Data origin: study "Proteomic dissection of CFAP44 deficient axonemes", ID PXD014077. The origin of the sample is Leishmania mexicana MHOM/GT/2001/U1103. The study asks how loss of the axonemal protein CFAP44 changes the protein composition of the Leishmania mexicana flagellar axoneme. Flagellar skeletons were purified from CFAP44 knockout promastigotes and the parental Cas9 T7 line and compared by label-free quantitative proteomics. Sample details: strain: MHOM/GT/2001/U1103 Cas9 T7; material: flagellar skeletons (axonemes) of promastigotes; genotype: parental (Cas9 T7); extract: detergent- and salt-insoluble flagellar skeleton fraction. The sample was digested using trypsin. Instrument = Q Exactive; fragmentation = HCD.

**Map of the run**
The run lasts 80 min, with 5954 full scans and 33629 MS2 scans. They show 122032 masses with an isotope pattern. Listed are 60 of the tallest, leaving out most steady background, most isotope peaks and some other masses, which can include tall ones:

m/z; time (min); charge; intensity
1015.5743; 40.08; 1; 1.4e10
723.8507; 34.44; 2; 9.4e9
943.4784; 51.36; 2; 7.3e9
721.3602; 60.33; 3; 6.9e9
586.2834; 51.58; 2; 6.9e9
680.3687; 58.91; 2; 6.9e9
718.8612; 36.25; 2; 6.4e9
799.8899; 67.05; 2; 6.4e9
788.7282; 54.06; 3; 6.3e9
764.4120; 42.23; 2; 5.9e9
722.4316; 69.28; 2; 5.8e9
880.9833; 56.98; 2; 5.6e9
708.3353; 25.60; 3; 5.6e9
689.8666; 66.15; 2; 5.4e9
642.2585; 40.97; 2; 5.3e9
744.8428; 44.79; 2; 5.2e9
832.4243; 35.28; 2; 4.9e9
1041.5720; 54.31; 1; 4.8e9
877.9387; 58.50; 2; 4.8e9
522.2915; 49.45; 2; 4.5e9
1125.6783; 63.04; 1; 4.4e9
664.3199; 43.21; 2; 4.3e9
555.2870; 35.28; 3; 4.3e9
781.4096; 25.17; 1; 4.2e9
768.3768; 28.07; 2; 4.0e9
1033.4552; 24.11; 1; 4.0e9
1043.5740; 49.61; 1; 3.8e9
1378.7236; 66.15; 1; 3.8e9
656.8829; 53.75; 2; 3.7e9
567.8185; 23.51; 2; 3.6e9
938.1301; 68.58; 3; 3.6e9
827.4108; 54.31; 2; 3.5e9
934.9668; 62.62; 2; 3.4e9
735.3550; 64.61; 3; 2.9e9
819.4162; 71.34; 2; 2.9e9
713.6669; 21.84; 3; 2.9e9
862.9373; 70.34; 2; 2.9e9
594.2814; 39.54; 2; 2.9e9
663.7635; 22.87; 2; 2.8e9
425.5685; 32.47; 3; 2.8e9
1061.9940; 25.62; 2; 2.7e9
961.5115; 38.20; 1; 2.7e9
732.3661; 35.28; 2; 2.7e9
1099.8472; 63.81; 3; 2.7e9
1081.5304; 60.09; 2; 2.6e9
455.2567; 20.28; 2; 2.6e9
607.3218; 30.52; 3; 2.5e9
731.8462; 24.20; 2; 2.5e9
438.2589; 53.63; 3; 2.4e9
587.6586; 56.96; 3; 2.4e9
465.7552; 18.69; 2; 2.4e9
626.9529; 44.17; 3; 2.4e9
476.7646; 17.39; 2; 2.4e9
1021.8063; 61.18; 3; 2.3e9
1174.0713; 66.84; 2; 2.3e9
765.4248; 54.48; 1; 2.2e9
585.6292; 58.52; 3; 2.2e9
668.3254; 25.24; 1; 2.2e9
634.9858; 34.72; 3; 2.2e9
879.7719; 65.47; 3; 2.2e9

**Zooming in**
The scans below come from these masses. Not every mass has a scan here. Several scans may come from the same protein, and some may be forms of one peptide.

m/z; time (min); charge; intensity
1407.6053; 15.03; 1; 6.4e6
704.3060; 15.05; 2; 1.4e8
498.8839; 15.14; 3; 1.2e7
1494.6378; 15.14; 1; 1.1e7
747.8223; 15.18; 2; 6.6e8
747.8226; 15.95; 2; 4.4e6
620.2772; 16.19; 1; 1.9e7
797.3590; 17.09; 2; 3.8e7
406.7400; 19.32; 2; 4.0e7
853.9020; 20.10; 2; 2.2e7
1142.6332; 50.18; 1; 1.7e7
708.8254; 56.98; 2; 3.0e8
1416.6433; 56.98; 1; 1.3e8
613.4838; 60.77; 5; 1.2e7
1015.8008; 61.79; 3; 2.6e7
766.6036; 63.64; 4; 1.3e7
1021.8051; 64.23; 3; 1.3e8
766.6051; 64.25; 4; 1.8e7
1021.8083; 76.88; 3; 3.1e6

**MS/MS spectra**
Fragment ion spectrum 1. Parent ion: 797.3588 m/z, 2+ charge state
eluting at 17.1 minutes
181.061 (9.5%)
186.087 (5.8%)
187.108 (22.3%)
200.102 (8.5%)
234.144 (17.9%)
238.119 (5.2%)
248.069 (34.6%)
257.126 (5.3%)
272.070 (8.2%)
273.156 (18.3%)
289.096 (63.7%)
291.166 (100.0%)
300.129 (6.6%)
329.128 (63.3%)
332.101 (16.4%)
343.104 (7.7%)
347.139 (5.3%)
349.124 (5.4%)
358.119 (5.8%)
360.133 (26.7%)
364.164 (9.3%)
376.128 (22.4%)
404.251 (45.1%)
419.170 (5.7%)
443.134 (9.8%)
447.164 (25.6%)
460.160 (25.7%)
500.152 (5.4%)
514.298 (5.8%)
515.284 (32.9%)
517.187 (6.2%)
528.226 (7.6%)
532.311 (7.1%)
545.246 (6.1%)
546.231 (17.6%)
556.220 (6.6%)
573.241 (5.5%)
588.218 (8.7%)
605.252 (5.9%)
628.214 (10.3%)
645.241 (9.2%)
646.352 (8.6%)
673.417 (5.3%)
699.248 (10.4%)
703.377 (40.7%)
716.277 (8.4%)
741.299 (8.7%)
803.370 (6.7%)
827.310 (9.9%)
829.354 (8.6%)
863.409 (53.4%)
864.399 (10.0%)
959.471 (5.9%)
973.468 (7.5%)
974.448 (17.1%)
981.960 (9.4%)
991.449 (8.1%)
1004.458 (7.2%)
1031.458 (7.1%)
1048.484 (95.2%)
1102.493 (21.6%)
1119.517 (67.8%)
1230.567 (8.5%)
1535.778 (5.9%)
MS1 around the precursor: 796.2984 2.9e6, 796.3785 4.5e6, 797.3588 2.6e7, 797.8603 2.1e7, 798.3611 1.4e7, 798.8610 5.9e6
Peptide matches:
1. VSC(cam)QAGQC(cam)GNQIGSK, 0.99
From: Tubulin beta chain (LMXM_32_0794, E9B3R4)
Marked peaks:
181.061 (9.5%) n/a
186.087 (5.8%) GQ internal
187.108 (22.3%) b2
200.102 (8.5%) QA internal
234.144 (17.9%) y2
238.119 (5.2%) n/a
248.069 (34.6%) SC(cam) internal
257.126 (5.3%) QAG internal
272.070 (8.2%) n/a
273.156 (18.3%) y3-H2O
289.096 (63.7%) C(cam)Q internal
291.166 (100.0%) y3
300.129 (6.6%) GNQ internal
329.128 (63.3%) b3-H2O
332.101 (16.4%) C(cam)GN internal
343.104 (7.7%) n/a
347.139 (5.3%) b3
349.124 (5.4%) n/a
358.119 (5.8%) SC(cam)Q-H2O internal
360.133 (26.7%) C(cam)QA internal
364.164 (9.3%) n/a
376.128 (22.4%) SC(cam)Q internal
404.251 (45.1%) y4
419.170 (5.7%) n/a
443.134 (9.8%) n/a
447.164 (25.6%) SC(cam)QA internal
460.160 (25.7%) QC(cam)GN internal
500.152 (5.4%) n/a
514.298 (5.8%) y5-H2O
515.284 (32.9%) y5-NH3
517.187 (6.2%) n/a
528.226 (7.6%) b5-H2O
532.311 (7.1%) y5
545.246 (6.1%) n/a
546.231 (17.6%) b5
556.220 (6.6%) n/a
573.241 (5.5%) n/a
588.218 (8.7%) n/a
605.252 (5.9%) n/a
628.214 (10.3%) n/a
645.241 (9.2%) n/a
646.352 (8.6%) y6
673.417 (5.3%) n/a
699.248 (10.4%) n/a
703.377 (40.7%) y7
716.277 (8.4%) n/a
741.299 (8.7%) n/a
803.370 (6.7%) n/a
827.310 (9.9%) n/a
829.354 (8.6%) n/a
863.409 (53.4%) y8
864.399 (10.0%) n/a
959.471 (5.9%) n/a
973.468 (7.5%) y9-H2O
974.448 (17.1%) y9-NH3
981.960 (9.4%) n/a
991.449 (8.1%) y9
1004.458 (7.2%) n/a
1031.458 (7.1%) y10-NH3
1048.484 (95.2%) y10
1102.493 (21.6%) y11-NH3
1119.517 (67.8%) y11
1230.567 (8.5%) y12-NH3
1535.778 (5.9%) n/a

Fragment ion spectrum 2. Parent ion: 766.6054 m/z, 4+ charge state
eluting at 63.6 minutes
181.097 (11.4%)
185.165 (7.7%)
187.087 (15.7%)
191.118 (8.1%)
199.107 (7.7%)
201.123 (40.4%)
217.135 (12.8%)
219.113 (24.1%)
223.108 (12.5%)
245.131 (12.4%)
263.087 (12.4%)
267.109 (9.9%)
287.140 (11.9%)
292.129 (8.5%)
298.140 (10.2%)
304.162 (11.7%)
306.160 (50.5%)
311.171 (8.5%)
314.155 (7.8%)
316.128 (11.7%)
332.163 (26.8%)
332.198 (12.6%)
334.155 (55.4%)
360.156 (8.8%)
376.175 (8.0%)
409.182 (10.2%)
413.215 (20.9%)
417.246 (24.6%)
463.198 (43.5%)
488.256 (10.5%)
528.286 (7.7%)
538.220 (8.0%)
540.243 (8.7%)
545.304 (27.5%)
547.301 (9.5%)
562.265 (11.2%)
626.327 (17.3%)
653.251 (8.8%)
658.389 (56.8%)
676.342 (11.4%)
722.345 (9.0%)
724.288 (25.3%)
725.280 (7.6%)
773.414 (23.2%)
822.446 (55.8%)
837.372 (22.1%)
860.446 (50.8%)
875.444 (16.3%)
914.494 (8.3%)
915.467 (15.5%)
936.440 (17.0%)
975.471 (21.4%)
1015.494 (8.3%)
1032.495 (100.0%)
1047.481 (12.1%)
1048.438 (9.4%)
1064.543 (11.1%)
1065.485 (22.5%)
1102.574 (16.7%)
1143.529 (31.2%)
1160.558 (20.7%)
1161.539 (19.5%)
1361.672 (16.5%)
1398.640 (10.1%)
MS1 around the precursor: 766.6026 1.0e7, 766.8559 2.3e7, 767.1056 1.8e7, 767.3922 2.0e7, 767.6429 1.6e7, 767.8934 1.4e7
Peptide matches:
1. FWEVIADEHGVDPTGSYQGDSDLQLER, 0.99
From: Tubulin beta chain (LMXM_32_0794, E9B3R4)
Marked peaks:
181.097 (11.4%) PT-H2O internal
185.165 (7.7%) n/a
187.087 (15.7%) n/a
191.118 (8.1%) n/a
199.107 (7.7%) PT internal
201.123 (40.4%) n/a
217.135 (12.8%) n/a
219.113 (24.1%) n/a
223.108 (12.5%) n/a
245.131 (12.4%) n/a
263.087 (12.4%) n/a
267.109 (9.9%) EH internal
287.140 (11.9%) n/a
292.129 (8.5%) YQ internal
298.140 (10.2%) n/a
304.162 (11.7%) y2
306.160 (50.5%) a2
311.171 (8.5%) n/a
314.155 (7.8%) n/a
316.128 (11.7%) WE internal
332.163 (26.8%) n/a
332.198 (12.6%) n/a
334.155 (55.4%) b2
360.156 (8.8%) n/a
376.175 (8.0%) n/a
409.182 (10.2%) HGVD internal
413.215 (20.9%) n/a
417.246 (24.6%) y3
463.198 (43.5%) b3
488.256 (10.5%) n/a
528.286 (7.7%) WEVI internal
538.220 (8.0%) n/a
540.243 (8.7%) n/a
545.304 (27.5%) y4
547.301 (9.5%) n/a
562.265 (11.2%) b4
626.327 (17.3%) n/a
653.251 (8.8%) n/a
658.389 (56.8%) y5
676.342 (11.4%) n/a
722.345 (9.0%) n/a
724.288 (25.3%) n/a
725.280 (7.6%) n/a
773.414 (23.2%) y6
822.446 (55.8%) n/a
837.372 (22.1%) n/a
860.446 (50.8%) y7
875.444 (16.3%) n/a
914.494 (8.3%) n/a
915.467 (15.5%) n/a
936.440 (17.0%) n/a
975.471 (21.4%) y8
1015.494 (8.3%) n/a
1032.495 (100.0%) y9
1047.481 (12.1%) n/a
1048.438 (9.4%) n/a
1064.543 (11.1%) n/a
1065.485 (22.5%) n/a
1102.574 (16.7%) n/a
1143.529 (31.2%) y10-NH3
1160.558 (20.7%) y10
1161.539 (19.5%) n/a
1361.672 (16.5%) n/a
1398.640 (10.1%) b12

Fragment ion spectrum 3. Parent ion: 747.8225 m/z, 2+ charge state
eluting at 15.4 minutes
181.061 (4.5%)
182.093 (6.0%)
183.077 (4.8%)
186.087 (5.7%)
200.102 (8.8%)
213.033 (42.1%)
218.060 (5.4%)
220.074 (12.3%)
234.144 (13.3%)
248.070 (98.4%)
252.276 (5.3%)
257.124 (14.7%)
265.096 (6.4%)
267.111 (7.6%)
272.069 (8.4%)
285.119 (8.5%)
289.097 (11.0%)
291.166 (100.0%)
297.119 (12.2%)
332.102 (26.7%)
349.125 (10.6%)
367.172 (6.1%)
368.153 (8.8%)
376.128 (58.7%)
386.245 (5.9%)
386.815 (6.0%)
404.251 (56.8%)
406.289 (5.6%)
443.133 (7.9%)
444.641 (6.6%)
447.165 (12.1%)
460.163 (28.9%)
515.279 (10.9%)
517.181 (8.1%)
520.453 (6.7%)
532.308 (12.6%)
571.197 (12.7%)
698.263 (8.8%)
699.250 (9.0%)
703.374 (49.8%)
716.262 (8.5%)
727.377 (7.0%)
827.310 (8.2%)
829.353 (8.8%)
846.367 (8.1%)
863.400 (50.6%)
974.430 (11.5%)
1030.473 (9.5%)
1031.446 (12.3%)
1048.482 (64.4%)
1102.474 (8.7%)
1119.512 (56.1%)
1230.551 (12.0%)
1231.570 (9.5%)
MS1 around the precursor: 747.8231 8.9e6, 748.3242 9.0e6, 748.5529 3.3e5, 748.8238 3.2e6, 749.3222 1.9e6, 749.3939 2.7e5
Against scan 1, the neutral mass is about 99.07 Da lighter. The peaks in common include that scan's y2, y3, y4, y5, y7, y8, y10 and y11. Moved by the same mass: that scan's b3 to 248.07 (b2 here), b5 to 447.17 (b4 here).
Peptide matches:
1. SC(cam)QAGQC(cam)GNQIGSK, 0.99
From: Tubulin beta chain (LMXM_32_0794, E9B3R4)
Marked peaks:
181.061 (4.5%) n/a
182.093 (6.0%) n/a
183.077 (4.8%) n/a
186.087 (5.7%) GQ internal
200.102 (8.8%) QA internal
213.033 (42.1%) n/a
218.060 (5.4%) C(cam)G internal
220.074 (12.3%) a2
234.144 (13.3%) y2
248.070 (98.4%) b2
252.276 (5.3%) n/a
257.124 (14.7%) QAG internal
265.096 (6.4%) n/a
267.111 (7.6%) n/a
272.069 (8.4%) n/a
285.119 (8.5%) n/a
289.097 (11.0%) C(cam)Q internal
291.166 (100.0%) y3
297.119 (12.2%) n/a
332.102 (26.7%) C(cam)GN internal
349.125 (10.6%) n/a
367.172 (6.1%) n/a
368.153 (8.8%) n/a
376.128 (58.7%) b3
386.245 (5.9%) n/a
386.815 (6.0%) n/a
404.251 (56.8%) y4
406.289 (5.6%) n/a
443.133 (7.9%) n/a
444.641 (6.6%) n/a
447.165 (12.1%) b4
460.163 (28.9%) QC(cam)GN internal
515.279 (10.9%) y5-NH3
517.181 (8.1%) n/a
520.453 (6.7%) n/a
532.308 (12.6%) y5
571.197 (12.7%) n/a
698.263 (8.8%) n/a
699.250 (9.0%) n/a
703.374 (49.8%) y7
716.262 (8.5%) n/a
727.377 (7.0%) n/a
827.310 (8.2%) n/a
829.353 (8.8%) n/a
846.367 (8.1%) n/a
863.400 (50.6%) y8
974.430 (11.5%) y9-NH3
1030.473 (9.5%) y10-H2O
1031.446 (12.3%) n/a
1048.482 (64.4%) y10
1102.474 (8.7%) n/a
1119.512 (56.1%) y11
1230.551 (12.0%) y12-NH3
1231.570 (9.5%) n/a

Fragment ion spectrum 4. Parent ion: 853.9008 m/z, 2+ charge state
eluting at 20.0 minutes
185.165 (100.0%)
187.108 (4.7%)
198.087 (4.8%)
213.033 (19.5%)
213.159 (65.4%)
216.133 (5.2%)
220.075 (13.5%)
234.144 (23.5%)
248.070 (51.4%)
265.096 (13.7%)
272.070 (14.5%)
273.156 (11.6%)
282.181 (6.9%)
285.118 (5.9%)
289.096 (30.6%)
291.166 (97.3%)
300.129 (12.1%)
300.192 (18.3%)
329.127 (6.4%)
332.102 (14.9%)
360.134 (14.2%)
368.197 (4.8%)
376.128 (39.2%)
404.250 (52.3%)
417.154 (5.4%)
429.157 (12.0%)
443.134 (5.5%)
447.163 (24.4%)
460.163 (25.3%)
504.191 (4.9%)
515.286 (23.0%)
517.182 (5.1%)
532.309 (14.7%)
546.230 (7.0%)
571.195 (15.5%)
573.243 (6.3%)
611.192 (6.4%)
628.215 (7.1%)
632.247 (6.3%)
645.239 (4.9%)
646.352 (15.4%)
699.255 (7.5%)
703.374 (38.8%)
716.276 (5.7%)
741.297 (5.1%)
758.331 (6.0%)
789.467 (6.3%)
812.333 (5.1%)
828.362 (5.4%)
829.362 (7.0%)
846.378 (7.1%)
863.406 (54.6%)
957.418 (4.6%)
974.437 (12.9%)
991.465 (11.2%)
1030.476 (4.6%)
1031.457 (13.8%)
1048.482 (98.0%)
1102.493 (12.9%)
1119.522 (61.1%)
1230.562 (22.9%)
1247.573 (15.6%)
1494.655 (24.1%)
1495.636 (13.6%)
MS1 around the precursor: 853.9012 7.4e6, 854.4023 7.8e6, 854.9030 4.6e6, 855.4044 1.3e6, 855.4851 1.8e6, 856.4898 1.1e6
Against scan 1, the neutral mass is about 113.08 Da heavier. The peaks in common include that scan's y4, y5, y6, y7, y8, y9, y10 and y11. Shifted by that mass: scan 1's b2 to 300.19 (b3 here).
Peptide matches:
1. IVSC(cam)QAGQC(cam)GNQIGSK, 0.99
From: Tubulin beta chain (LMXM_32_0794, E9B3R4)
Marked peaks:
185.165 (100.0%) a2
187.108 (4.7%) VS internal
198.087 (4.8%) n/a
213.033 (19.5%) n/a
213.159 (65.4%) b2
216.133 (5.2%) y2-H2O
220.075 (13.5%) SC(cam)-CO internal
234.144 (23.5%) y2
248.070 (51.4%) SC(cam) internal
265.096 (13.7%) n/a
272.070 (14.5%) n/a
273.156 (11.6%) y3-H2O
282.181 (6.9%) b3-H2O
285.118 (5.9%) n/a
289.096 (30.6%) C(cam)Q internal
291.166 (97.3%) y3
300.129 (12.1%) GNQ internal
300.192 (18.3%) b3
329.127 (6.4%) n/a
332.102 (14.9%) C(cam)GN internal
360.134 (14.2%) C(cam)QA internal
368.197 (4.8%) n/a
376.128 (39.2%) SC(cam)Q internal
404.250 (52.3%) y4
417.154 (5.4%) C(cam)QAG internal
429.157 (12.0%) n/a
443.134 (5.5%) n/a
447.163 (24.4%) SC(cam)QA internal
460.163 (25.3%) QC(cam)GN internal
504.191 (4.9%) n/a
515.286 (23.0%) y5-NH3
517.182 (5.1%) n/a
532.309 (14.7%) y5
546.230 (7.0%) n/a
571.195 (15.5%) n/a
573.243 (6.3%) n/a
611.192 (6.4%) n/a
628.215 (7.1%) n/a
632.247 (6.3%) n/a
645.239 (4.9%) n/a
646.352 (15.4%) y6
699.255 (7.5%) n/a
703.374 (38.8%) y7
716.276 (5.7%) n/a
741.297 (5.1%) n/a
758.331 (6.0%) n/a
789.467 (6.3%) n/a
812.333 (5.1%) n/a
828.362 (5.4%) n/a
829.362 (7.0%) n/a
846.378 (7.1%) y8-NH3
863.406 (54.6%) y8
957.418 (4.6%) n/a
974.437 (12.9%) y9-NH3
991.465 (11.2%) y9
1030.476 (4.6%) y10-H2O
1031.457 (13.8%) y10-NH3
1048.482 (98.0%) y10
1102.493 (12.9%) y11-NH3
1119.522 (61.1%) y11
1230.562 (22.9%) y12-NH3
1247.573 (15.6%) y12
1494.655 (24.1%) y14
1495.636 (13.6%) n/a

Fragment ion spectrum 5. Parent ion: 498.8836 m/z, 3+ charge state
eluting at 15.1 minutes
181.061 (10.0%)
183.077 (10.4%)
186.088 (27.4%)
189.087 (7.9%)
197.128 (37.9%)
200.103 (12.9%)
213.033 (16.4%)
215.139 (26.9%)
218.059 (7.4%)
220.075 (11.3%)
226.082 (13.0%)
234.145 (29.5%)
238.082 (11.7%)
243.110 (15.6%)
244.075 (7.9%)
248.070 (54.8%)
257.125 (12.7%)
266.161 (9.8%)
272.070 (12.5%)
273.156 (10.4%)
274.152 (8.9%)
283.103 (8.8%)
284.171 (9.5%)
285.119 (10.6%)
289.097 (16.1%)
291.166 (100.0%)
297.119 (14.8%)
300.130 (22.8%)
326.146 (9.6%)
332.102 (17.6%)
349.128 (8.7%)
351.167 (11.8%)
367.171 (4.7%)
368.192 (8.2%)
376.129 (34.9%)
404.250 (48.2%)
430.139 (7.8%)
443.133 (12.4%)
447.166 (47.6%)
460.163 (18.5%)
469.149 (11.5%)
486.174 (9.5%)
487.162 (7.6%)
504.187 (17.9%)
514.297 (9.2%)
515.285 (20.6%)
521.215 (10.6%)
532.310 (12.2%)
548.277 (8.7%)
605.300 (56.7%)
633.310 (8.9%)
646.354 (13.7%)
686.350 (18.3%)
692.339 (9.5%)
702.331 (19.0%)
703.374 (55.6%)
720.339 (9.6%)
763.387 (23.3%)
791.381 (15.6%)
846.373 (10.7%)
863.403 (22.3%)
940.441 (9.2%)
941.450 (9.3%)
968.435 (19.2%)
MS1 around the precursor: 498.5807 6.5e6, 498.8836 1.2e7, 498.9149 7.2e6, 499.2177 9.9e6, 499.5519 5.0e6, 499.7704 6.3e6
Same neutral mass as scan 3, in a different charge state and at about the same time. Shared peaks include scan 3's b3, b4, y2, y3, y4, y5, y7 and y8.
Peptide matches:
1. SC(cam)QAGQC(cam)GNQIGSK, 0.99
From: Tubulin beta chain (LMXM_32_0794, E9B3R4)
Marked peaks:
181.061 (10.0%) n/a
183.077 (10.4%) n/a
186.088 (27.4%) GQ internal
189.087 (7.9%) n/a
197.128 (37.9%) n/a
200.103 (12.9%) QA internal
213.033 (16.4%) n/a
215.139 (26.9%) n/a
218.059 (7.4%) C(cam)G internal
220.075 (11.3%) a2
226.082 (13.0%) n/a
234.145 (29.5%) y2
238.082 (11.7%) n/a
243.110 (15.6%) NQ internal
244.075 (7.9%) n/a
248.070 (54.8%) b2
257.125 (12.7%) QAG internal
266.161 (9.8%) n/a
272.070 (12.5%) n/a
273.156 (10.4%) y3-H2O
274.152 (8.9%) n/a
283.103 (8.8%) n/a
284.171 (9.5%) n/a
285.119 (10.6%) n/a
289.097 (16.1%) C(cam)Q internal
291.166 (100.0%) y3
297.119 (14.8%) n/a
300.130 (22.8%) GNQ internal
326.146 (9.6%) n/a
332.102 (17.6%) C(cam)GN internal
349.128 (8.7%) n/a
351.167 (11.8%) n/a
367.171 (4.7%) n/a
368.192 (8.2%) n/a
376.129 (34.9%) b3
404.250 (48.2%) y4
430.139 (7.8%) b4-NH3
443.133 (12.4%) n/a
447.166 (47.6%) b4
460.163 (18.5%) QC(cam)GN internal
469.149 (11.5%) n/a
486.174 (9.5%) b5-H2O
487.162 (7.6%) b5-NH3
504.187 (17.9%) b5
514.297 (9.2%) y5-H2O
515.285 (20.6%) y5-NH3
521.215 (10.6%) n/a
532.310 (12.2%) y5
548.277 (8.7%) n/a
605.300 (56.7%) n/a
633.310 (8.9%) n/a
646.354 (13.7%) y6
686.350 (18.3%) y7-NH3
692.339 (9.5%) n/a
702.331 (19.0%) n/a
703.374 (55.6%) y7
720.339 (9.6%) n/a
763.387 (23.3%) n/a
791.381 (15.6%) n/a
846.373 (10.7%) y8-NH3
863.403 (22.3%) y8
940.441 (9.2%) n/a
941.450 (9.3%) n/a
968.435 (19.2%) n/a

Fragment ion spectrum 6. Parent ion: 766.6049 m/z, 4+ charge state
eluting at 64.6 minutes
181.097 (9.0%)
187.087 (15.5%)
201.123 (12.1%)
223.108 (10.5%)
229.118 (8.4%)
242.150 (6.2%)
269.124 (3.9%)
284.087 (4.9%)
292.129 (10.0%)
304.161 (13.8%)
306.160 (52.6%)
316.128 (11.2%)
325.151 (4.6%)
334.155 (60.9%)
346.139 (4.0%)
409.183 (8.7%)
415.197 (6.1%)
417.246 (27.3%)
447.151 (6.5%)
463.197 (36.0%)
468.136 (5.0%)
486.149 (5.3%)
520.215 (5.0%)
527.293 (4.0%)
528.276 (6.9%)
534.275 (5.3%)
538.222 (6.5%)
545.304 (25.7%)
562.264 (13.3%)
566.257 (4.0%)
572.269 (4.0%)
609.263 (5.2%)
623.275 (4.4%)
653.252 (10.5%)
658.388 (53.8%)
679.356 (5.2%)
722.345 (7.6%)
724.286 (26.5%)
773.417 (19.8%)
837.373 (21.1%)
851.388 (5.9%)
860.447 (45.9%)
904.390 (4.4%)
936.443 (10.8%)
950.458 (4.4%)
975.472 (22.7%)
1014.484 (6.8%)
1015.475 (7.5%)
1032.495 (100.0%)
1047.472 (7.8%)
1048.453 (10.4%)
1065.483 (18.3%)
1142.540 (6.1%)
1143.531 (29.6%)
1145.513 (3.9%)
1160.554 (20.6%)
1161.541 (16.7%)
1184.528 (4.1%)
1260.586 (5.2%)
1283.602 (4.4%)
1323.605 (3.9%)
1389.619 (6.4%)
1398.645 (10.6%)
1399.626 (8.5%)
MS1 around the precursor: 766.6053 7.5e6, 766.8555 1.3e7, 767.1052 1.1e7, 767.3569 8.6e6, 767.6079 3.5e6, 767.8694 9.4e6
The same precursor as scan 2. Recurring here: that scan's y3, y4, y5, y6, y7, y8, y9 and y10.
Peptide matches:
1. FWEVIADEHGVDPTGSYQGDSDLQLER, 0.99
From: Tubulin beta chain (LMXM_32_0794, E9B3R4)
Marked peaks:
181.097 (9.0%) n/a
187.087 (15.5%) n/a
201.123 (12.1%) EV-CO internal
223.108 (10.5%) n/a
229.118 (8.4%) EV internal
242.150 (6.2%) LQ internal
269.124 (3.9%) n/a
284.087 (4.9%) n/a
292.129 (10.0%) YQ internal
304.161 (13.8%) y2
306.160 (52.6%) a2
316.128 (11.2%) WE internal
325.151 (4.6%) n/a
334.155 (60.9%) b2
346.139 (4.0%) n/a
409.183 (8.7%) HGVD internal
415.197 (6.1%) WEV internal
417.246 (27.3%) y3
447.151 (6.5%) n/a
463.197 (36.0%) b3
468.136 (5.0%) n/a
486.149 (5.3%) n/a
520.215 (5.0%) n/a
527.293 (4.0%) y4-H2O
528.276 (6.9%) y4-NH3
534.275 (5.3%) a4
538.222 (6.5%) n/a
545.304 (25.7%) y4
562.264 (13.3%) b4
566.257 (4.0%) n/a
572.269 (4.0%) y10-NH3(2+)
609.263 (5.2%) n/a
623.275 (4.4%) n/a
653.252 (10.5%) n/a
658.388 (53.8%) y5
679.356 (5.2%) n/a
722.345 (7.6%) n/a
724.286 (26.5%) n/a
773.417 (19.8%) y6
837.373 (21.1%) n/a
851.388 (5.9%) n/a
860.447 (45.9%) y7
904.390 (4.4%) n/a
936.443 (10.8%) n/a
950.458 (4.4%) n/a
975.472 (22.7%) y8
1014.484 (6.8%) y9-H2O
1015.475 (7.5%) y9-NH3
1032.495 (100.0%) y9
1047.472 (7.8%) n/a
1048.453 (10.4%) n/a
1065.483 (18.3%) n/a
1142.540 (6.1%) y10-H2O
1143.531 (29.6%) y10-NH3
1145.513 (3.9%) n/a
1160.554 (20.6%) y10
1161.541 (16.7%) n/a
1184.528 (4.1%) b10
1260.586 (5.2%) n/a
1283.602 (4.4%) b11
1323.605 (3.9%) y11
1389.619 (6.4%) n/a
1398.645 (10.6%) n/a
1399.626 (8.5%) n/a

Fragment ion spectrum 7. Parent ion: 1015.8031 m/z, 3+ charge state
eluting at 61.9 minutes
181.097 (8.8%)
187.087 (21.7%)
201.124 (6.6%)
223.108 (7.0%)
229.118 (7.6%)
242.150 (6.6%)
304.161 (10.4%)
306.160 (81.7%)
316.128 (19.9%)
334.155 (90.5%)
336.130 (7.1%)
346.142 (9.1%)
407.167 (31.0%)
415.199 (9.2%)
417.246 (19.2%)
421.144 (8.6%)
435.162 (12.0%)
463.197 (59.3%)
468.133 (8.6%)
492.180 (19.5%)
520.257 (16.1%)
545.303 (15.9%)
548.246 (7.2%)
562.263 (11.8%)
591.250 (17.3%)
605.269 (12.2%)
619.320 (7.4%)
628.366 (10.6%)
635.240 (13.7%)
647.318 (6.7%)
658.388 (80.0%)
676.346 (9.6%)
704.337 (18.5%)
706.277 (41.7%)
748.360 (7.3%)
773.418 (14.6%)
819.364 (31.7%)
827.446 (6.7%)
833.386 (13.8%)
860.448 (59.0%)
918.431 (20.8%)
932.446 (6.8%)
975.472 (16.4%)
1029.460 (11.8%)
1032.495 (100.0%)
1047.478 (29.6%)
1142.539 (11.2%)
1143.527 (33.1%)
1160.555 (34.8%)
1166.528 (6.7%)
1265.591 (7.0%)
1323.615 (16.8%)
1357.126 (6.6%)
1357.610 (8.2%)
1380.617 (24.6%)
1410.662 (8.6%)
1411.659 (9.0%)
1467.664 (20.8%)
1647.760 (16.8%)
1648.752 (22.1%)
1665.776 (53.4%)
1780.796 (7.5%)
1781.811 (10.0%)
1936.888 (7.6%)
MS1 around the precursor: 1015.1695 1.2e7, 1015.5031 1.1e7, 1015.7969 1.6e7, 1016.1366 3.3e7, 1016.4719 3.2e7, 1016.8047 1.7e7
Compared with scan 6, the neutral mass is about 18.00 Da lighter. The peaks in common include that scan's y4, y5, y6, y7, y8, y9, y10 and y11. Moved by the same mass: that scan's b10 to 1166.53, b11 to 1265.59.
Peptide matches:
1. FWEVIAD(-h2o)EHGVDPTGSYQGDSDLQLER, 0.65
2. FWEVIADE(-h2o)HGVDPTGSYQGDSDLQLER, 0.20
From: Tubulin beta chain (LMXM_32_0794, E9B3R4)
Marked peaks for the leading candidate:
181.097 (8.8%) n/a
187.087 (21.7%) n/a
201.124 (6.6%) EV-CO internal
223.108 (7.0%) n/a
229.118 (7.6%) EV internal
242.150 (6.6%) LQ internal
304.161 (10.4%) y2
306.160 (81.7%) a2
316.128 (19.9%) WE internal
334.155 (90.5%) b2
336.130 (7.1%) n/a
346.142 (9.1%) n/a
407.167 (31.0%) n/a
415.199 (9.2%) WEV internal
417.246 (19.2%) y3
421.144 (8.6%) D(-h2o)EHG internal
435.162 (12.0%) AD(-h2o)EH internal
463.197 (59.3%) b3
468.133 (8.6%) n/a
492.180 (19.5%) n/a
520.257 (16.1%) n/a
545.303 (15.9%) y4
548.246 (7.2%) n/a
562.263 (11.8%) b4
591.250 (17.3%) n/a
605.269 (12.2%) n/a
619.320 (7.4%) n/a
628.366 (10.6%) n/a
635.240 (13.7%) n/a
647.318 (6.7%) n/a
658.388 (80.0%) y5
676.346 (9.6%) n/a
704.337 (18.5%) n/a
706.277 (41.7%) n/a
748.360 (7.3%) n/a
773.418 (14.6%) y6
819.364 (31.7%) n/a
827.446 (6.7%) n/a
833.386 (13.8%) y15(2+)
860.448 (59.0%) y7
918.431 (20.8%) n/a
932.446 (6.8%) n/a
975.472 (16.4%) y8
1029.460 (11.8%) n/a
1032.495 (100.0%) y9
1047.478 (29.6%) n/a
1142.539 (11.2%) y10-H2O
1143.527 (33.1%) y10-NH3
1160.555 (34.8%) y10
1166.528 (6.7%) b10
1265.591 (7.0%) b11
1323.615 (16.8%) y11
1357.126 (6.6%) n/a
1357.610 (8.2%) n/a
1380.617 (24.6%) b12
1410.662 (8.6%) y12
1411.659 (9.0%) y12 13C
1467.664 (20.8%) y13
1647.760 (16.8%) y15-H2O
1648.752 (22.1%) y15-NH3
1665.776 (53.4%) y15
1780.796 (7.5%) y16
1781.811 (10.0%) y16 13C
1936.888 (7.6%) y18

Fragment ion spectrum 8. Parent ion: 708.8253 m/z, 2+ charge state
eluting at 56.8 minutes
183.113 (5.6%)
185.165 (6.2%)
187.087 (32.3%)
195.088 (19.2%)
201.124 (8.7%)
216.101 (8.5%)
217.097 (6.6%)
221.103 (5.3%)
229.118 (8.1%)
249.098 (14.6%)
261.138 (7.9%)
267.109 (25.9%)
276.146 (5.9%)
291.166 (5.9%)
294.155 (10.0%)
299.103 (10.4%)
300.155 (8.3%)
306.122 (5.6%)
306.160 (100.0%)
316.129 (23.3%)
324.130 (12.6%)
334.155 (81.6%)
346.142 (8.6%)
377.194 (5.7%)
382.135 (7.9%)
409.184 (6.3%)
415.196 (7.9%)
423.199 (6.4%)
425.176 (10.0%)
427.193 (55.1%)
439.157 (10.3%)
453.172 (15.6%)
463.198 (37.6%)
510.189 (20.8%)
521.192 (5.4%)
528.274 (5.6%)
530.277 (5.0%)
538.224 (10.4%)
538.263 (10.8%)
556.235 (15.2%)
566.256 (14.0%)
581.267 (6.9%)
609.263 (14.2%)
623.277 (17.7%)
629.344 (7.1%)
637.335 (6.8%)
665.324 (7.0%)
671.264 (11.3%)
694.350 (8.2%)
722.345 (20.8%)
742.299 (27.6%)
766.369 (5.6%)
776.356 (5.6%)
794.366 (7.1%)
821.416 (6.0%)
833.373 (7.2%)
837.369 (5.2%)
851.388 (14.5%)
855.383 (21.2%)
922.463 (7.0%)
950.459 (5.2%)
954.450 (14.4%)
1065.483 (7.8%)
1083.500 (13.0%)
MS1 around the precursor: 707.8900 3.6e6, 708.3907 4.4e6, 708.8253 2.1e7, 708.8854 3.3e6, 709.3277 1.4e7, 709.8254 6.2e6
Peptide matches:
1. FWEVIADEHGVD, 0.99
From: Tubulin beta chain (LMXM_32_0794, E9B3R4)
Marked peaks:
183.113 (5.6%) n/a
185.165 (6.2%) n/a
187.087 (32.3%) n/a
195.088 (19.2%) HG internal
201.124 (8.7%) EV-CO internal
216.101 (8.5%) n/a
217.097 (6.6%) n/a
221.103 (5.3%) n/a
229.118 (8.1%) EV internal
249.098 (14.6%) EH-H2O internal
261.138 (7.9%) n/a
267.109 (25.9%) EH internal
276.146 (5.9%) n/a
291.166 (5.9%) n/a
294.155 (10.0%) HGV internal
299.103 (10.4%) n/a
300.155 (8.3%) IAD internal
306.122 (5.6%) EHG-H2O internal
306.160 (100.0%) a2
316.129 (23.3%) WE internal
324.130 (12.6%) EHG internal
334.155 (81.6%) b2
346.142 (8.6%) n/a
377.194 (5.7%) n/a
382.135 (7.9%) DEH internal
409.184 (6.3%) y4-H2O
415.196 (7.9%) WEV internal
423.199 (6.4%) EHGV internal
425.176 (10.0%) n/a
427.193 (55.1%) y4
439.157 (10.3%) DEHG internal
453.172 (15.6%) ADEH internal
463.198 (37.6%) b3
510.189 (20.8%) n/a
521.192 (5.4%) n/a
528.274 (5.6%) n/a
530.277 (5.0%) n/a
538.224 (10.4%) y5-H2O
538.263 (10.8%) n/a
556.235 (15.2%) y5
566.256 (14.0%) n/a
581.267 (6.9%) n/a
609.263 (14.2%) n/a
623.277 (17.7%) n/a
629.344 (7.1%) n/a
637.335 (6.8%) n/a
665.324 (7.0%) n/a
671.264 (11.3%) y6
694.350 (8.2%) n/a
722.345 (20.8%) n/a
742.299 (27.6%) y7
766.369 (5.6%) n/a
776.356 (5.6%) n/a
794.366 (7.1%) n/a
821.416 (6.0%) n/a
833.373 (7.2%) n/a
837.369 (5.2%) y8-H2O
851.388 (14.5%) n/a
855.383 (21.2%) y8
922.463 (7.0%) n/a
950.459 (5.2%) n/a
954.450 (14.4%) y9
1065.483 (7.8%) y10-H2O
1083.500 (13.0%) y10

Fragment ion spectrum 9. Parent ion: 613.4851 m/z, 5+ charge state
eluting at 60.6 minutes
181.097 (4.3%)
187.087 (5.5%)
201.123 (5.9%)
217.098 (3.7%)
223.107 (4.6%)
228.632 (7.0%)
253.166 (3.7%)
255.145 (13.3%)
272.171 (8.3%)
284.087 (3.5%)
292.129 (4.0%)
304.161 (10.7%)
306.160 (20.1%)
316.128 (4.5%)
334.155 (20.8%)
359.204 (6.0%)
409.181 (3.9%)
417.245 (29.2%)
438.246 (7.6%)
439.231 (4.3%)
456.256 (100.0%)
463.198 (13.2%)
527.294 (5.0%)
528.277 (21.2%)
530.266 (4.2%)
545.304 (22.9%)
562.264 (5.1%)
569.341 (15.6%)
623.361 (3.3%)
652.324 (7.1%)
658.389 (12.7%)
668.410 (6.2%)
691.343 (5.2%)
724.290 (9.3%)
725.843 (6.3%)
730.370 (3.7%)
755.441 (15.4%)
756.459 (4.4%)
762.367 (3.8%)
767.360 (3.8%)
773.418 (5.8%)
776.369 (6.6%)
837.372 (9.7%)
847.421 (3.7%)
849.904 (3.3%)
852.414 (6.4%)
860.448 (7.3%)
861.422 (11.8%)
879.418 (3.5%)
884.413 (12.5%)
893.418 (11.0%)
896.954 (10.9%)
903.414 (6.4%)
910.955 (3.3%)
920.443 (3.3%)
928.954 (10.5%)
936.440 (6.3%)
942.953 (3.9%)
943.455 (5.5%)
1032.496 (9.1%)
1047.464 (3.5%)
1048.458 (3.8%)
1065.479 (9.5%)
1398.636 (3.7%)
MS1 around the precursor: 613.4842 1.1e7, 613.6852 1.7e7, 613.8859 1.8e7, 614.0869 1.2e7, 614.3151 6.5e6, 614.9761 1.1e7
The same neutral mass as scan 6, at another charge, but 4 min earlier. Shared peaks include that scan's b4, y2, y3, y4, y5, y6, y7 and y9.
Peptide matches:
1. FWEVIADEHGVDPTGSYQGDSDLQLER, 0.90
From: Tubulin beta chain (LMXM_32_0794, E9B3R4)
Marked peaks:
181.097 (4.3%) n/a
187.087 (5.5%) n/a
201.123 (5.9%) n/a
217.098 (3.7%) n/a
223.107 (4.6%) n/a
228.632 (7.0%) n/a
253.166 (3.7%) n/a
255.145 (13.3%) n/a
272.171 (8.3%) n/a
284.087 (3.5%) n/a
292.129 (4.0%) n/a
304.161 (10.7%) y2
306.160 (20.1%) a2
316.128 (4.5%) n/a
334.155 (20.8%) b2
359.204 (6.0%) n/a
409.181 (3.9%) HGVD internal
417.245 (29.2%) y3
438.246 (7.6%) n/a
439.231 (4.3%) n/a
456.256 (100.0%) n/a
463.198 (13.2%) b3
527.294 (5.0%) y4-H2O
528.277 (21.2%) y4-NH3
530.266 (4.2%) n/a
545.304 (22.9%) y4
562.264 (5.1%) b4
569.341 (15.6%) n/a
623.361 (3.3%) n/a
652.324 (7.1%) n/a
658.389 (12.7%) y5
668.410 (6.2%) n/a
691.343 (5.2%) n/a
724.290 (9.3%) n/a
725.843 (6.3%) n/a
730.370 (3.7%) n/a
755.441 (15.4%) n/a
756.459 (4.4%) n/a
762.367 (3.8%) n/a
767.360 (3.8%) n/a
773.418 (5.8%) y6
776.369 (6.6%) n/a
837.372 (9.7%) n/a
847.421 (3.7%) n/a
849.904 (3.3%) n/a
852.414 (6.4%) n/a
860.448 (7.3%) y7
861.422 (11.8%) b7
879.418 (3.5%) n/a
884.413 (12.5%) n/a
893.418 (11.0%) n/a
896.954 (10.9%) n/a
903.414 (6.4%) n/a
910.955 (3.3%) n/a
920.443 (3.3%) n/a
928.954 (10.5%) n/a
936.440 (6.3%) n/a
942.953 (3.9%) n/a
943.455 (5.5%) n/a
1032.496 (9.1%) y9
1047.464 (3.5%) n/a
1048.458 (3.8%) n/a
1065.479 (9.5%) n/a
1398.636 (3.7%) b12

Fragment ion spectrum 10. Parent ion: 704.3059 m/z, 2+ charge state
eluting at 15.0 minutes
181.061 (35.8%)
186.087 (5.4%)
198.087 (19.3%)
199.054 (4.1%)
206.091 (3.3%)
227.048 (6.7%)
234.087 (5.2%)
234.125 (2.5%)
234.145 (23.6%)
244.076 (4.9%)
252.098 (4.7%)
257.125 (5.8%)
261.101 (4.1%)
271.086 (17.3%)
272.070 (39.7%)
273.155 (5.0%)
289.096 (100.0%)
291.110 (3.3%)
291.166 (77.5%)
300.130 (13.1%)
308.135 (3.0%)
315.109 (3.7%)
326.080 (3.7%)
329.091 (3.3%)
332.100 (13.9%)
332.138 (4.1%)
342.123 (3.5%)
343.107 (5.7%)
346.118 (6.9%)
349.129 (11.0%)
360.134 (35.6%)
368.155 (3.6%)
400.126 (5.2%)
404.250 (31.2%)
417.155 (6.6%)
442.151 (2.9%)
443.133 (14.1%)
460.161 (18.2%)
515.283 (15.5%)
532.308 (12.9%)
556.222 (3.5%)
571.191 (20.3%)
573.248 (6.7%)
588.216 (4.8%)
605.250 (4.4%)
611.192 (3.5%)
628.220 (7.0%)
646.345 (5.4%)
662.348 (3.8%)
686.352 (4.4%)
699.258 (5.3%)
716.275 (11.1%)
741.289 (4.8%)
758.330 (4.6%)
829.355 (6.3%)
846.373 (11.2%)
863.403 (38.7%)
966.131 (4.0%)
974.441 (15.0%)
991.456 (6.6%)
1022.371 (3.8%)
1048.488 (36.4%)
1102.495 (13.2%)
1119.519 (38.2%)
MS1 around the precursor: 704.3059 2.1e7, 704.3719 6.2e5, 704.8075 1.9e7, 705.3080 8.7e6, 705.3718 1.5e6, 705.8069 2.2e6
Compared with scan 5, this peptide measures about 87.03 Da lighter. Shared peaks include that scan's y2, y3, y4, y5, y6 and y8. Moved by the same mass: scan 5's b3 to 289.10 (b2 here), b4 to 360.13 (b3 here), b5 to 417.16 (b4 here).
Peptide matches:
1. C(cam)QAGQC(cam)GNQIGSK, 0.99
From: Tubulin beta chain (LMXM_32_0794, E9B3R4)
Marked peaks:
181.061 (35.8%) n/a
186.087 (5.4%) GQ internal
198.087 (19.3%) n/a
199.054 (4.1%) n/a
206.091 (3.3%) n/a
227.048 (6.7%) n/a
234.087 (5.2%) n/a
234.125 (2.5%) n/a
234.145 (23.6%) y2
244.076 (4.9%) n/a
252.098 (4.7%) n/a
257.125 (5.8%) QAG internal
261.101 (4.1%) a2
271.086 (17.3%) b2-H2O
272.070 (39.7%) b2-NH3
273.155 (5.0%) y3-H2O
289.096 (100.0%) b2
291.110 (3.3%) n/a
291.166 (77.5%) y3
300.130 (13.1%) GNQ internal
308.135 (3.0%) n/a
315.109 (3.7%) n/a
326.080 (3.7%) n/a
329.091 (3.3%) n/a
332.100 (13.9%) C(cam)GN internal
332.138 (4.1%) a3
342.123 (3.5%) b3-H2O
343.107 (5.7%) b3-NH3
346.118 (6.9%) GQC(cam) internal
349.129 (11.0%) n/a
360.134 (35.6%) b3
368.155 (3.6%) n/a
400.126 (5.2%) b4-NH3
404.250 (31.2%) y4
417.155 (6.6%) b4
442.151 (2.9%) n/a
443.133 (14.1%) n/a
460.161 (18.2%) QC(cam)GN internal
515.283 (15.5%) y5-NH3
532.308 (12.9%) y5
556.222 (3.5%) n/a
571.191 (20.3%) n/a
573.248 (6.7%) n/a
588.216 (4.8%) n/a
605.250 (4.4%) n/a
611.192 (3.5%) n/a
628.220 (7.0%) n/a
646.345 (5.4%) y6
662.348 (3.8%) n/a
686.352 (4.4%) y7-NH3
699.258 (5.3%) n/a
716.275 (11.1%) n/a
741.289 (4.8%) n/a
758.330 (4.6%) n/a
829.355 (6.3%) n/a
846.373 (11.2%) y8-NH3
863.403 (38.7%) y8
966.131 (4.0%) n/a
974.441 (15.0%) y9-NH3
991.456 (6.6%) y9
1022.371 (3.8%) n/a
1048.488 (36.4%) y10
1102.495 (13.2%) y11-NH3
1119.519 (38.2%) y11

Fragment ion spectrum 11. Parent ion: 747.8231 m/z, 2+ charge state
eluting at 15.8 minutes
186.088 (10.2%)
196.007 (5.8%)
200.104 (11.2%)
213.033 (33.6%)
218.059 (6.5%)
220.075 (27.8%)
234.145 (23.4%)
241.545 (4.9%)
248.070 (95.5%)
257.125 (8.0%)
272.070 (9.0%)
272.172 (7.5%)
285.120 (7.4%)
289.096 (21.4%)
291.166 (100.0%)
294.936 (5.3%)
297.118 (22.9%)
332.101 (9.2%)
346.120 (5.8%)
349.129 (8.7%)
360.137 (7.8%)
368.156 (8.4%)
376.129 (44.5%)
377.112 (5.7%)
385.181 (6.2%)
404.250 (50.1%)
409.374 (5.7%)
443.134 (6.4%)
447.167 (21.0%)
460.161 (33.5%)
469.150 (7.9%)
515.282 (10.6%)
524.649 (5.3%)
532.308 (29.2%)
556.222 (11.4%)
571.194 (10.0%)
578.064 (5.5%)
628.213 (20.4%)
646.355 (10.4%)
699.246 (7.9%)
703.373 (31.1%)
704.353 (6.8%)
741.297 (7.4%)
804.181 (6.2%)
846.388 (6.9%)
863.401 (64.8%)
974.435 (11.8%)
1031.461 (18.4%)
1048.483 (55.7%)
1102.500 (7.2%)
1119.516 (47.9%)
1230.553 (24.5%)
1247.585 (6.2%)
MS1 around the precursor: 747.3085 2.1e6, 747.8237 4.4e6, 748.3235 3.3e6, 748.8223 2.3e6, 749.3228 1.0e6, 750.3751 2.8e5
The same precursor as scan 3 and at about the same time. Recurring here: scan 3's y2, y3, y4, y5, y7, y8, y10 and y11.
Peptide matches:
1. SC(cam)QAGQC(cam)GNQIGSK, 0.99
From: Tubulin beta chain (LMXM_32_0794, E9B3R4)
Marked peaks:
186.088 (10.2%) GQ internal
196.007 (5.8%) n/a
200.104 (11.2%) QA internal
213.033 (33.6%) n/a
218.059 (6.5%) C(cam)G internal
220.075 (27.8%) a2
234.145 (23.4%) y2
241.545 (4.9%) n/a
248.070 (95.5%) b2
257.125 (8.0%) QAG internal
272.070 (9.0%) n/a
272.172 (7.5%) n/a
285.120 (7.4%) n/a
289.096 (21.4%) C(cam)Q internal
291.166 (100.0%) y3
294.936 (5.3%) n/a
297.118 (22.9%) n/a
332.101 (9.2%) C(cam)GN internal
346.120 (5.8%) GQC(cam) internal
349.129 (8.7%) n/a
360.137 (7.8%) n/a
368.156 (8.4%) n/a
376.129 (44.5%) b3
377.112 (5.7%) n/a
385.181 (6.2%) QAGQ internal
404.250 (50.1%) y4
409.374 (5.7%) n/a
443.134 (6.4%) n/a
447.167 (21.0%) b4
460.161 (33.5%) QC(cam)GN internal
469.150 (7.9%) n/a
515.282 (10.6%) y5-NH3
524.649 (5.3%) n/a
532.308 (29.2%) y5
556.222 (11.4%) n/a
571.194 (10.0%) n/a
578.064 (5.5%) n/a
628.213 (20.4%) n/a
646.355 (10.4%) y6
699.246 (7.9%) n/a
703.373 (31.1%) y7
704.353 (6.8%) n/a
741.297 (7.4%) n/a
804.181 (6.2%) n/a
846.388 (6.9%) y8-NH3
863.401 (64.8%) y8
974.435 (11.8%) y9-NH3
1031.461 (18.4%) y10-NH3
1048.483 (55.7%) y10
1102.500 (7.2%) y11-NH3
1119.516 (47.9%) y11
1230.553 (24.5%) y12-NH3
1247.585 (6.2%) y12

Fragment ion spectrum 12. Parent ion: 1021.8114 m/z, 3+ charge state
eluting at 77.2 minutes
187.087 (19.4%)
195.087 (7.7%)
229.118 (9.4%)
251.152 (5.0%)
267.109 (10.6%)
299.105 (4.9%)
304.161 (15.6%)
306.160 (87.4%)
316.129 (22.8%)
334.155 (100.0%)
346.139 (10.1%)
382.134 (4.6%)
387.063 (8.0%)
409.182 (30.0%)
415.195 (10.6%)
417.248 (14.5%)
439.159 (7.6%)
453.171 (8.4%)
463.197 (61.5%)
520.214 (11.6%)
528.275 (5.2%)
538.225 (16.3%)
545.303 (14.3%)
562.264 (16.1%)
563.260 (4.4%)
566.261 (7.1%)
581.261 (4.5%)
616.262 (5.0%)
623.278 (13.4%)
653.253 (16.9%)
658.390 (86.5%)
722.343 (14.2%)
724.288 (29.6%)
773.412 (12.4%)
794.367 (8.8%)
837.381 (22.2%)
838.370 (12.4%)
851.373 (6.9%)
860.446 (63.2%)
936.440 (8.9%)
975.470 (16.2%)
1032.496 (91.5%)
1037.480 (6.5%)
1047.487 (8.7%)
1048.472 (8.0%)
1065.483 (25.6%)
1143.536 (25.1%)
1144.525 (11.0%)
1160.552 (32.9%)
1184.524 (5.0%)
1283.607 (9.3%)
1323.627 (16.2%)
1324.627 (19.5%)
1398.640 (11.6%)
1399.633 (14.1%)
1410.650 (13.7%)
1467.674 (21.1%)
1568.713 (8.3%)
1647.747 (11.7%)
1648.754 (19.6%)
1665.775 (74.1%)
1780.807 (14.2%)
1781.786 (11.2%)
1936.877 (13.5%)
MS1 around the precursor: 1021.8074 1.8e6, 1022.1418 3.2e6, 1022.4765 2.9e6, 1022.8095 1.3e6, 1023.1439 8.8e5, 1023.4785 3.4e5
The same neutral mass as scan 2, in a different charge state, but 14 min later. Shared peaks include scan 2's y3, y4, y5, y6, y7, y8, y9 and y10.
Peptide matches:
1. FWEVIADEHGVDPTGSYQGDSDLQLER, 0.90
From: Tubulin beta chain (LMXM_32_0794, E9B3R4)
Marked peaks:
187.087 (19.4%) n/a
195.087 (7.7%) HG internal
229.118 (9.4%) EV internal
251.152 (5.0%) n/a
267.109 (10.6%) EH internal
299.105 (4.9%) n/a
304.161 (15.6%) y2
306.160 (87.4%) a2
316.129 (22.8%) WE internal
334.155 (100.0%) b2
346.139 (10.1%) n/a
382.134 (4.6%) DEH internal
387.063 (8.0%) n/a
409.182 (30.0%) HGVD internal
415.195 (10.6%) WEV internal
417.248 (14.5%) y3
439.159 (7.6%) DEHG internal
453.171 (8.4%) ADEH internal
463.197 (61.5%) b3
520.214 (11.6%) n/a
528.275 (5.2%) y4-NH3
538.225 (16.3%) n/a
545.303 (14.3%) y4
562.264 (16.1%) b4
563.260 (4.4%) n/a
566.261 (7.1%) n/a
581.261 (4.5%) n/a
616.262 (5.0%) n/a
623.278 (13.4%) n/a
653.253 (16.9%) n/a
658.390 (86.5%) y5
722.343 (14.2%) n/a
724.288 (29.6%) n/a
773.412 (12.4%) y6
794.367 (8.8%) n/a
837.381 (22.2%) n/a
838.370 (12.4%) n/a
851.373 (6.9%) n/a
860.446 (63.2%) y7
936.440 (8.9%) n/a
975.470 (16.2%) y8
1032.496 (91.5%) y9
1037.480 (6.5%) y19(2+)
1047.487 (8.7%) n/a
1048.472 (8.0%) n/a
1065.483 (25.6%) n/a
1143.536 (25.1%) y10-NH3
1144.525 (11.0%) n/a
1160.552 (32.9%) y10
1184.524 (5.0%) b10
1283.607 (9.3%) b11
1323.627 (16.2%) y11
1324.627 (19.5%) y11 13C
1398.640 (11.6%) b12
1399.633 (14.1%) b12 13C
1410.650 (13.7%) y12
1467.674 (21.1%) y13
1568.713 (8.3%) y14
1647.747 (11.7%) y15-H2O
1648.754 (19.6%) y15-NH3
1665.775 (74.1%) y15
1780.807 (14.2%) y16
1781.786 (11.2%) n/a
1936.877 (13.5%) y18

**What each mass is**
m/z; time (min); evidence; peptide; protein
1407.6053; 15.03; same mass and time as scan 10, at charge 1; C(cam)QAGQC(cam)GNQIGSK; Tubulin beta chain (E9B3R4)
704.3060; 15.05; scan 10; C(cam)QAGQC(cam)GNQIGSK; Tubulin beta chain (E9B3R4)
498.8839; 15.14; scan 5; SC(cam)QAGQC(cam)GNQIGSK; Tubulin beta chain (E9B3R4)
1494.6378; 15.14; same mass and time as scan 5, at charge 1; SC(cam)QAGQC(cam)GNQIGSK; Tubulin beta chain (E9B3R4)
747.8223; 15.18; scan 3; SC(cam)QAGQC(cam)GNQIGSK; Tubulin beta chain (E9B3R4)
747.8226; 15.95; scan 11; SC(cam)QAGQC(cam)GNQIGSK; Tubulin beta chain (E9B3R4)
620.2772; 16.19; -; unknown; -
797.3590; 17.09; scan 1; VSC(cam)QAGQC(cam)GNQIGSK; Tubulin beta chain (E9B3R4)
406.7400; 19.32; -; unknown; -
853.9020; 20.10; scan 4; IVSC(cam)QAGQC(cam)GNQIGSK; Tubulin beta chain (E9B3R4)
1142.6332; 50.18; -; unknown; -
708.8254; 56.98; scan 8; FWEVIADEHGVD; Tubulin beta chain (E9B3R4)
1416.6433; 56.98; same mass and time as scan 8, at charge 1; FWEVIADEHGVD; Tubulin beta chain (E9B3R4)
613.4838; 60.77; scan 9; FWEVIADEHGVDPTGSYQGDSDLQLER; Tubulin beta chain (E9B3R4)
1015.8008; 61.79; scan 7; FWEVIAD(-h2o)EHGVDPTGSYQGDSDLQLER (site uncertain); Tubulin beta chain (E9B3R4)
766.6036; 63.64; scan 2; FWEVIADEHGVDPTGSYQGDSDLQLER; Tubulin beta chain (E9B3R4)
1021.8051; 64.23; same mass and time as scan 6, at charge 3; FWEVIADEHGVDPTGSYQGDSDLQLER; Tubulin beta chain (E9B3R4)
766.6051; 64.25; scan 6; FWEVIADEHGVDPTGSYQGDSDLQLER; Tubulin beta chain (E9B3R4)
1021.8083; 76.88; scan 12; FWEVIADEHGVDPTGSYQGDSDLQLER; Tubulin beta chain (E9B3R4)

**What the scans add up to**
- Scans 1, 2, 3, 4, 5, 6, 7, 8, 9, 10, 11 and 12: 6 peptides of Tubulin beta chain (LMXM_32_0794, E9B3R4). These scans cover residues 54-96 of its 493 residues.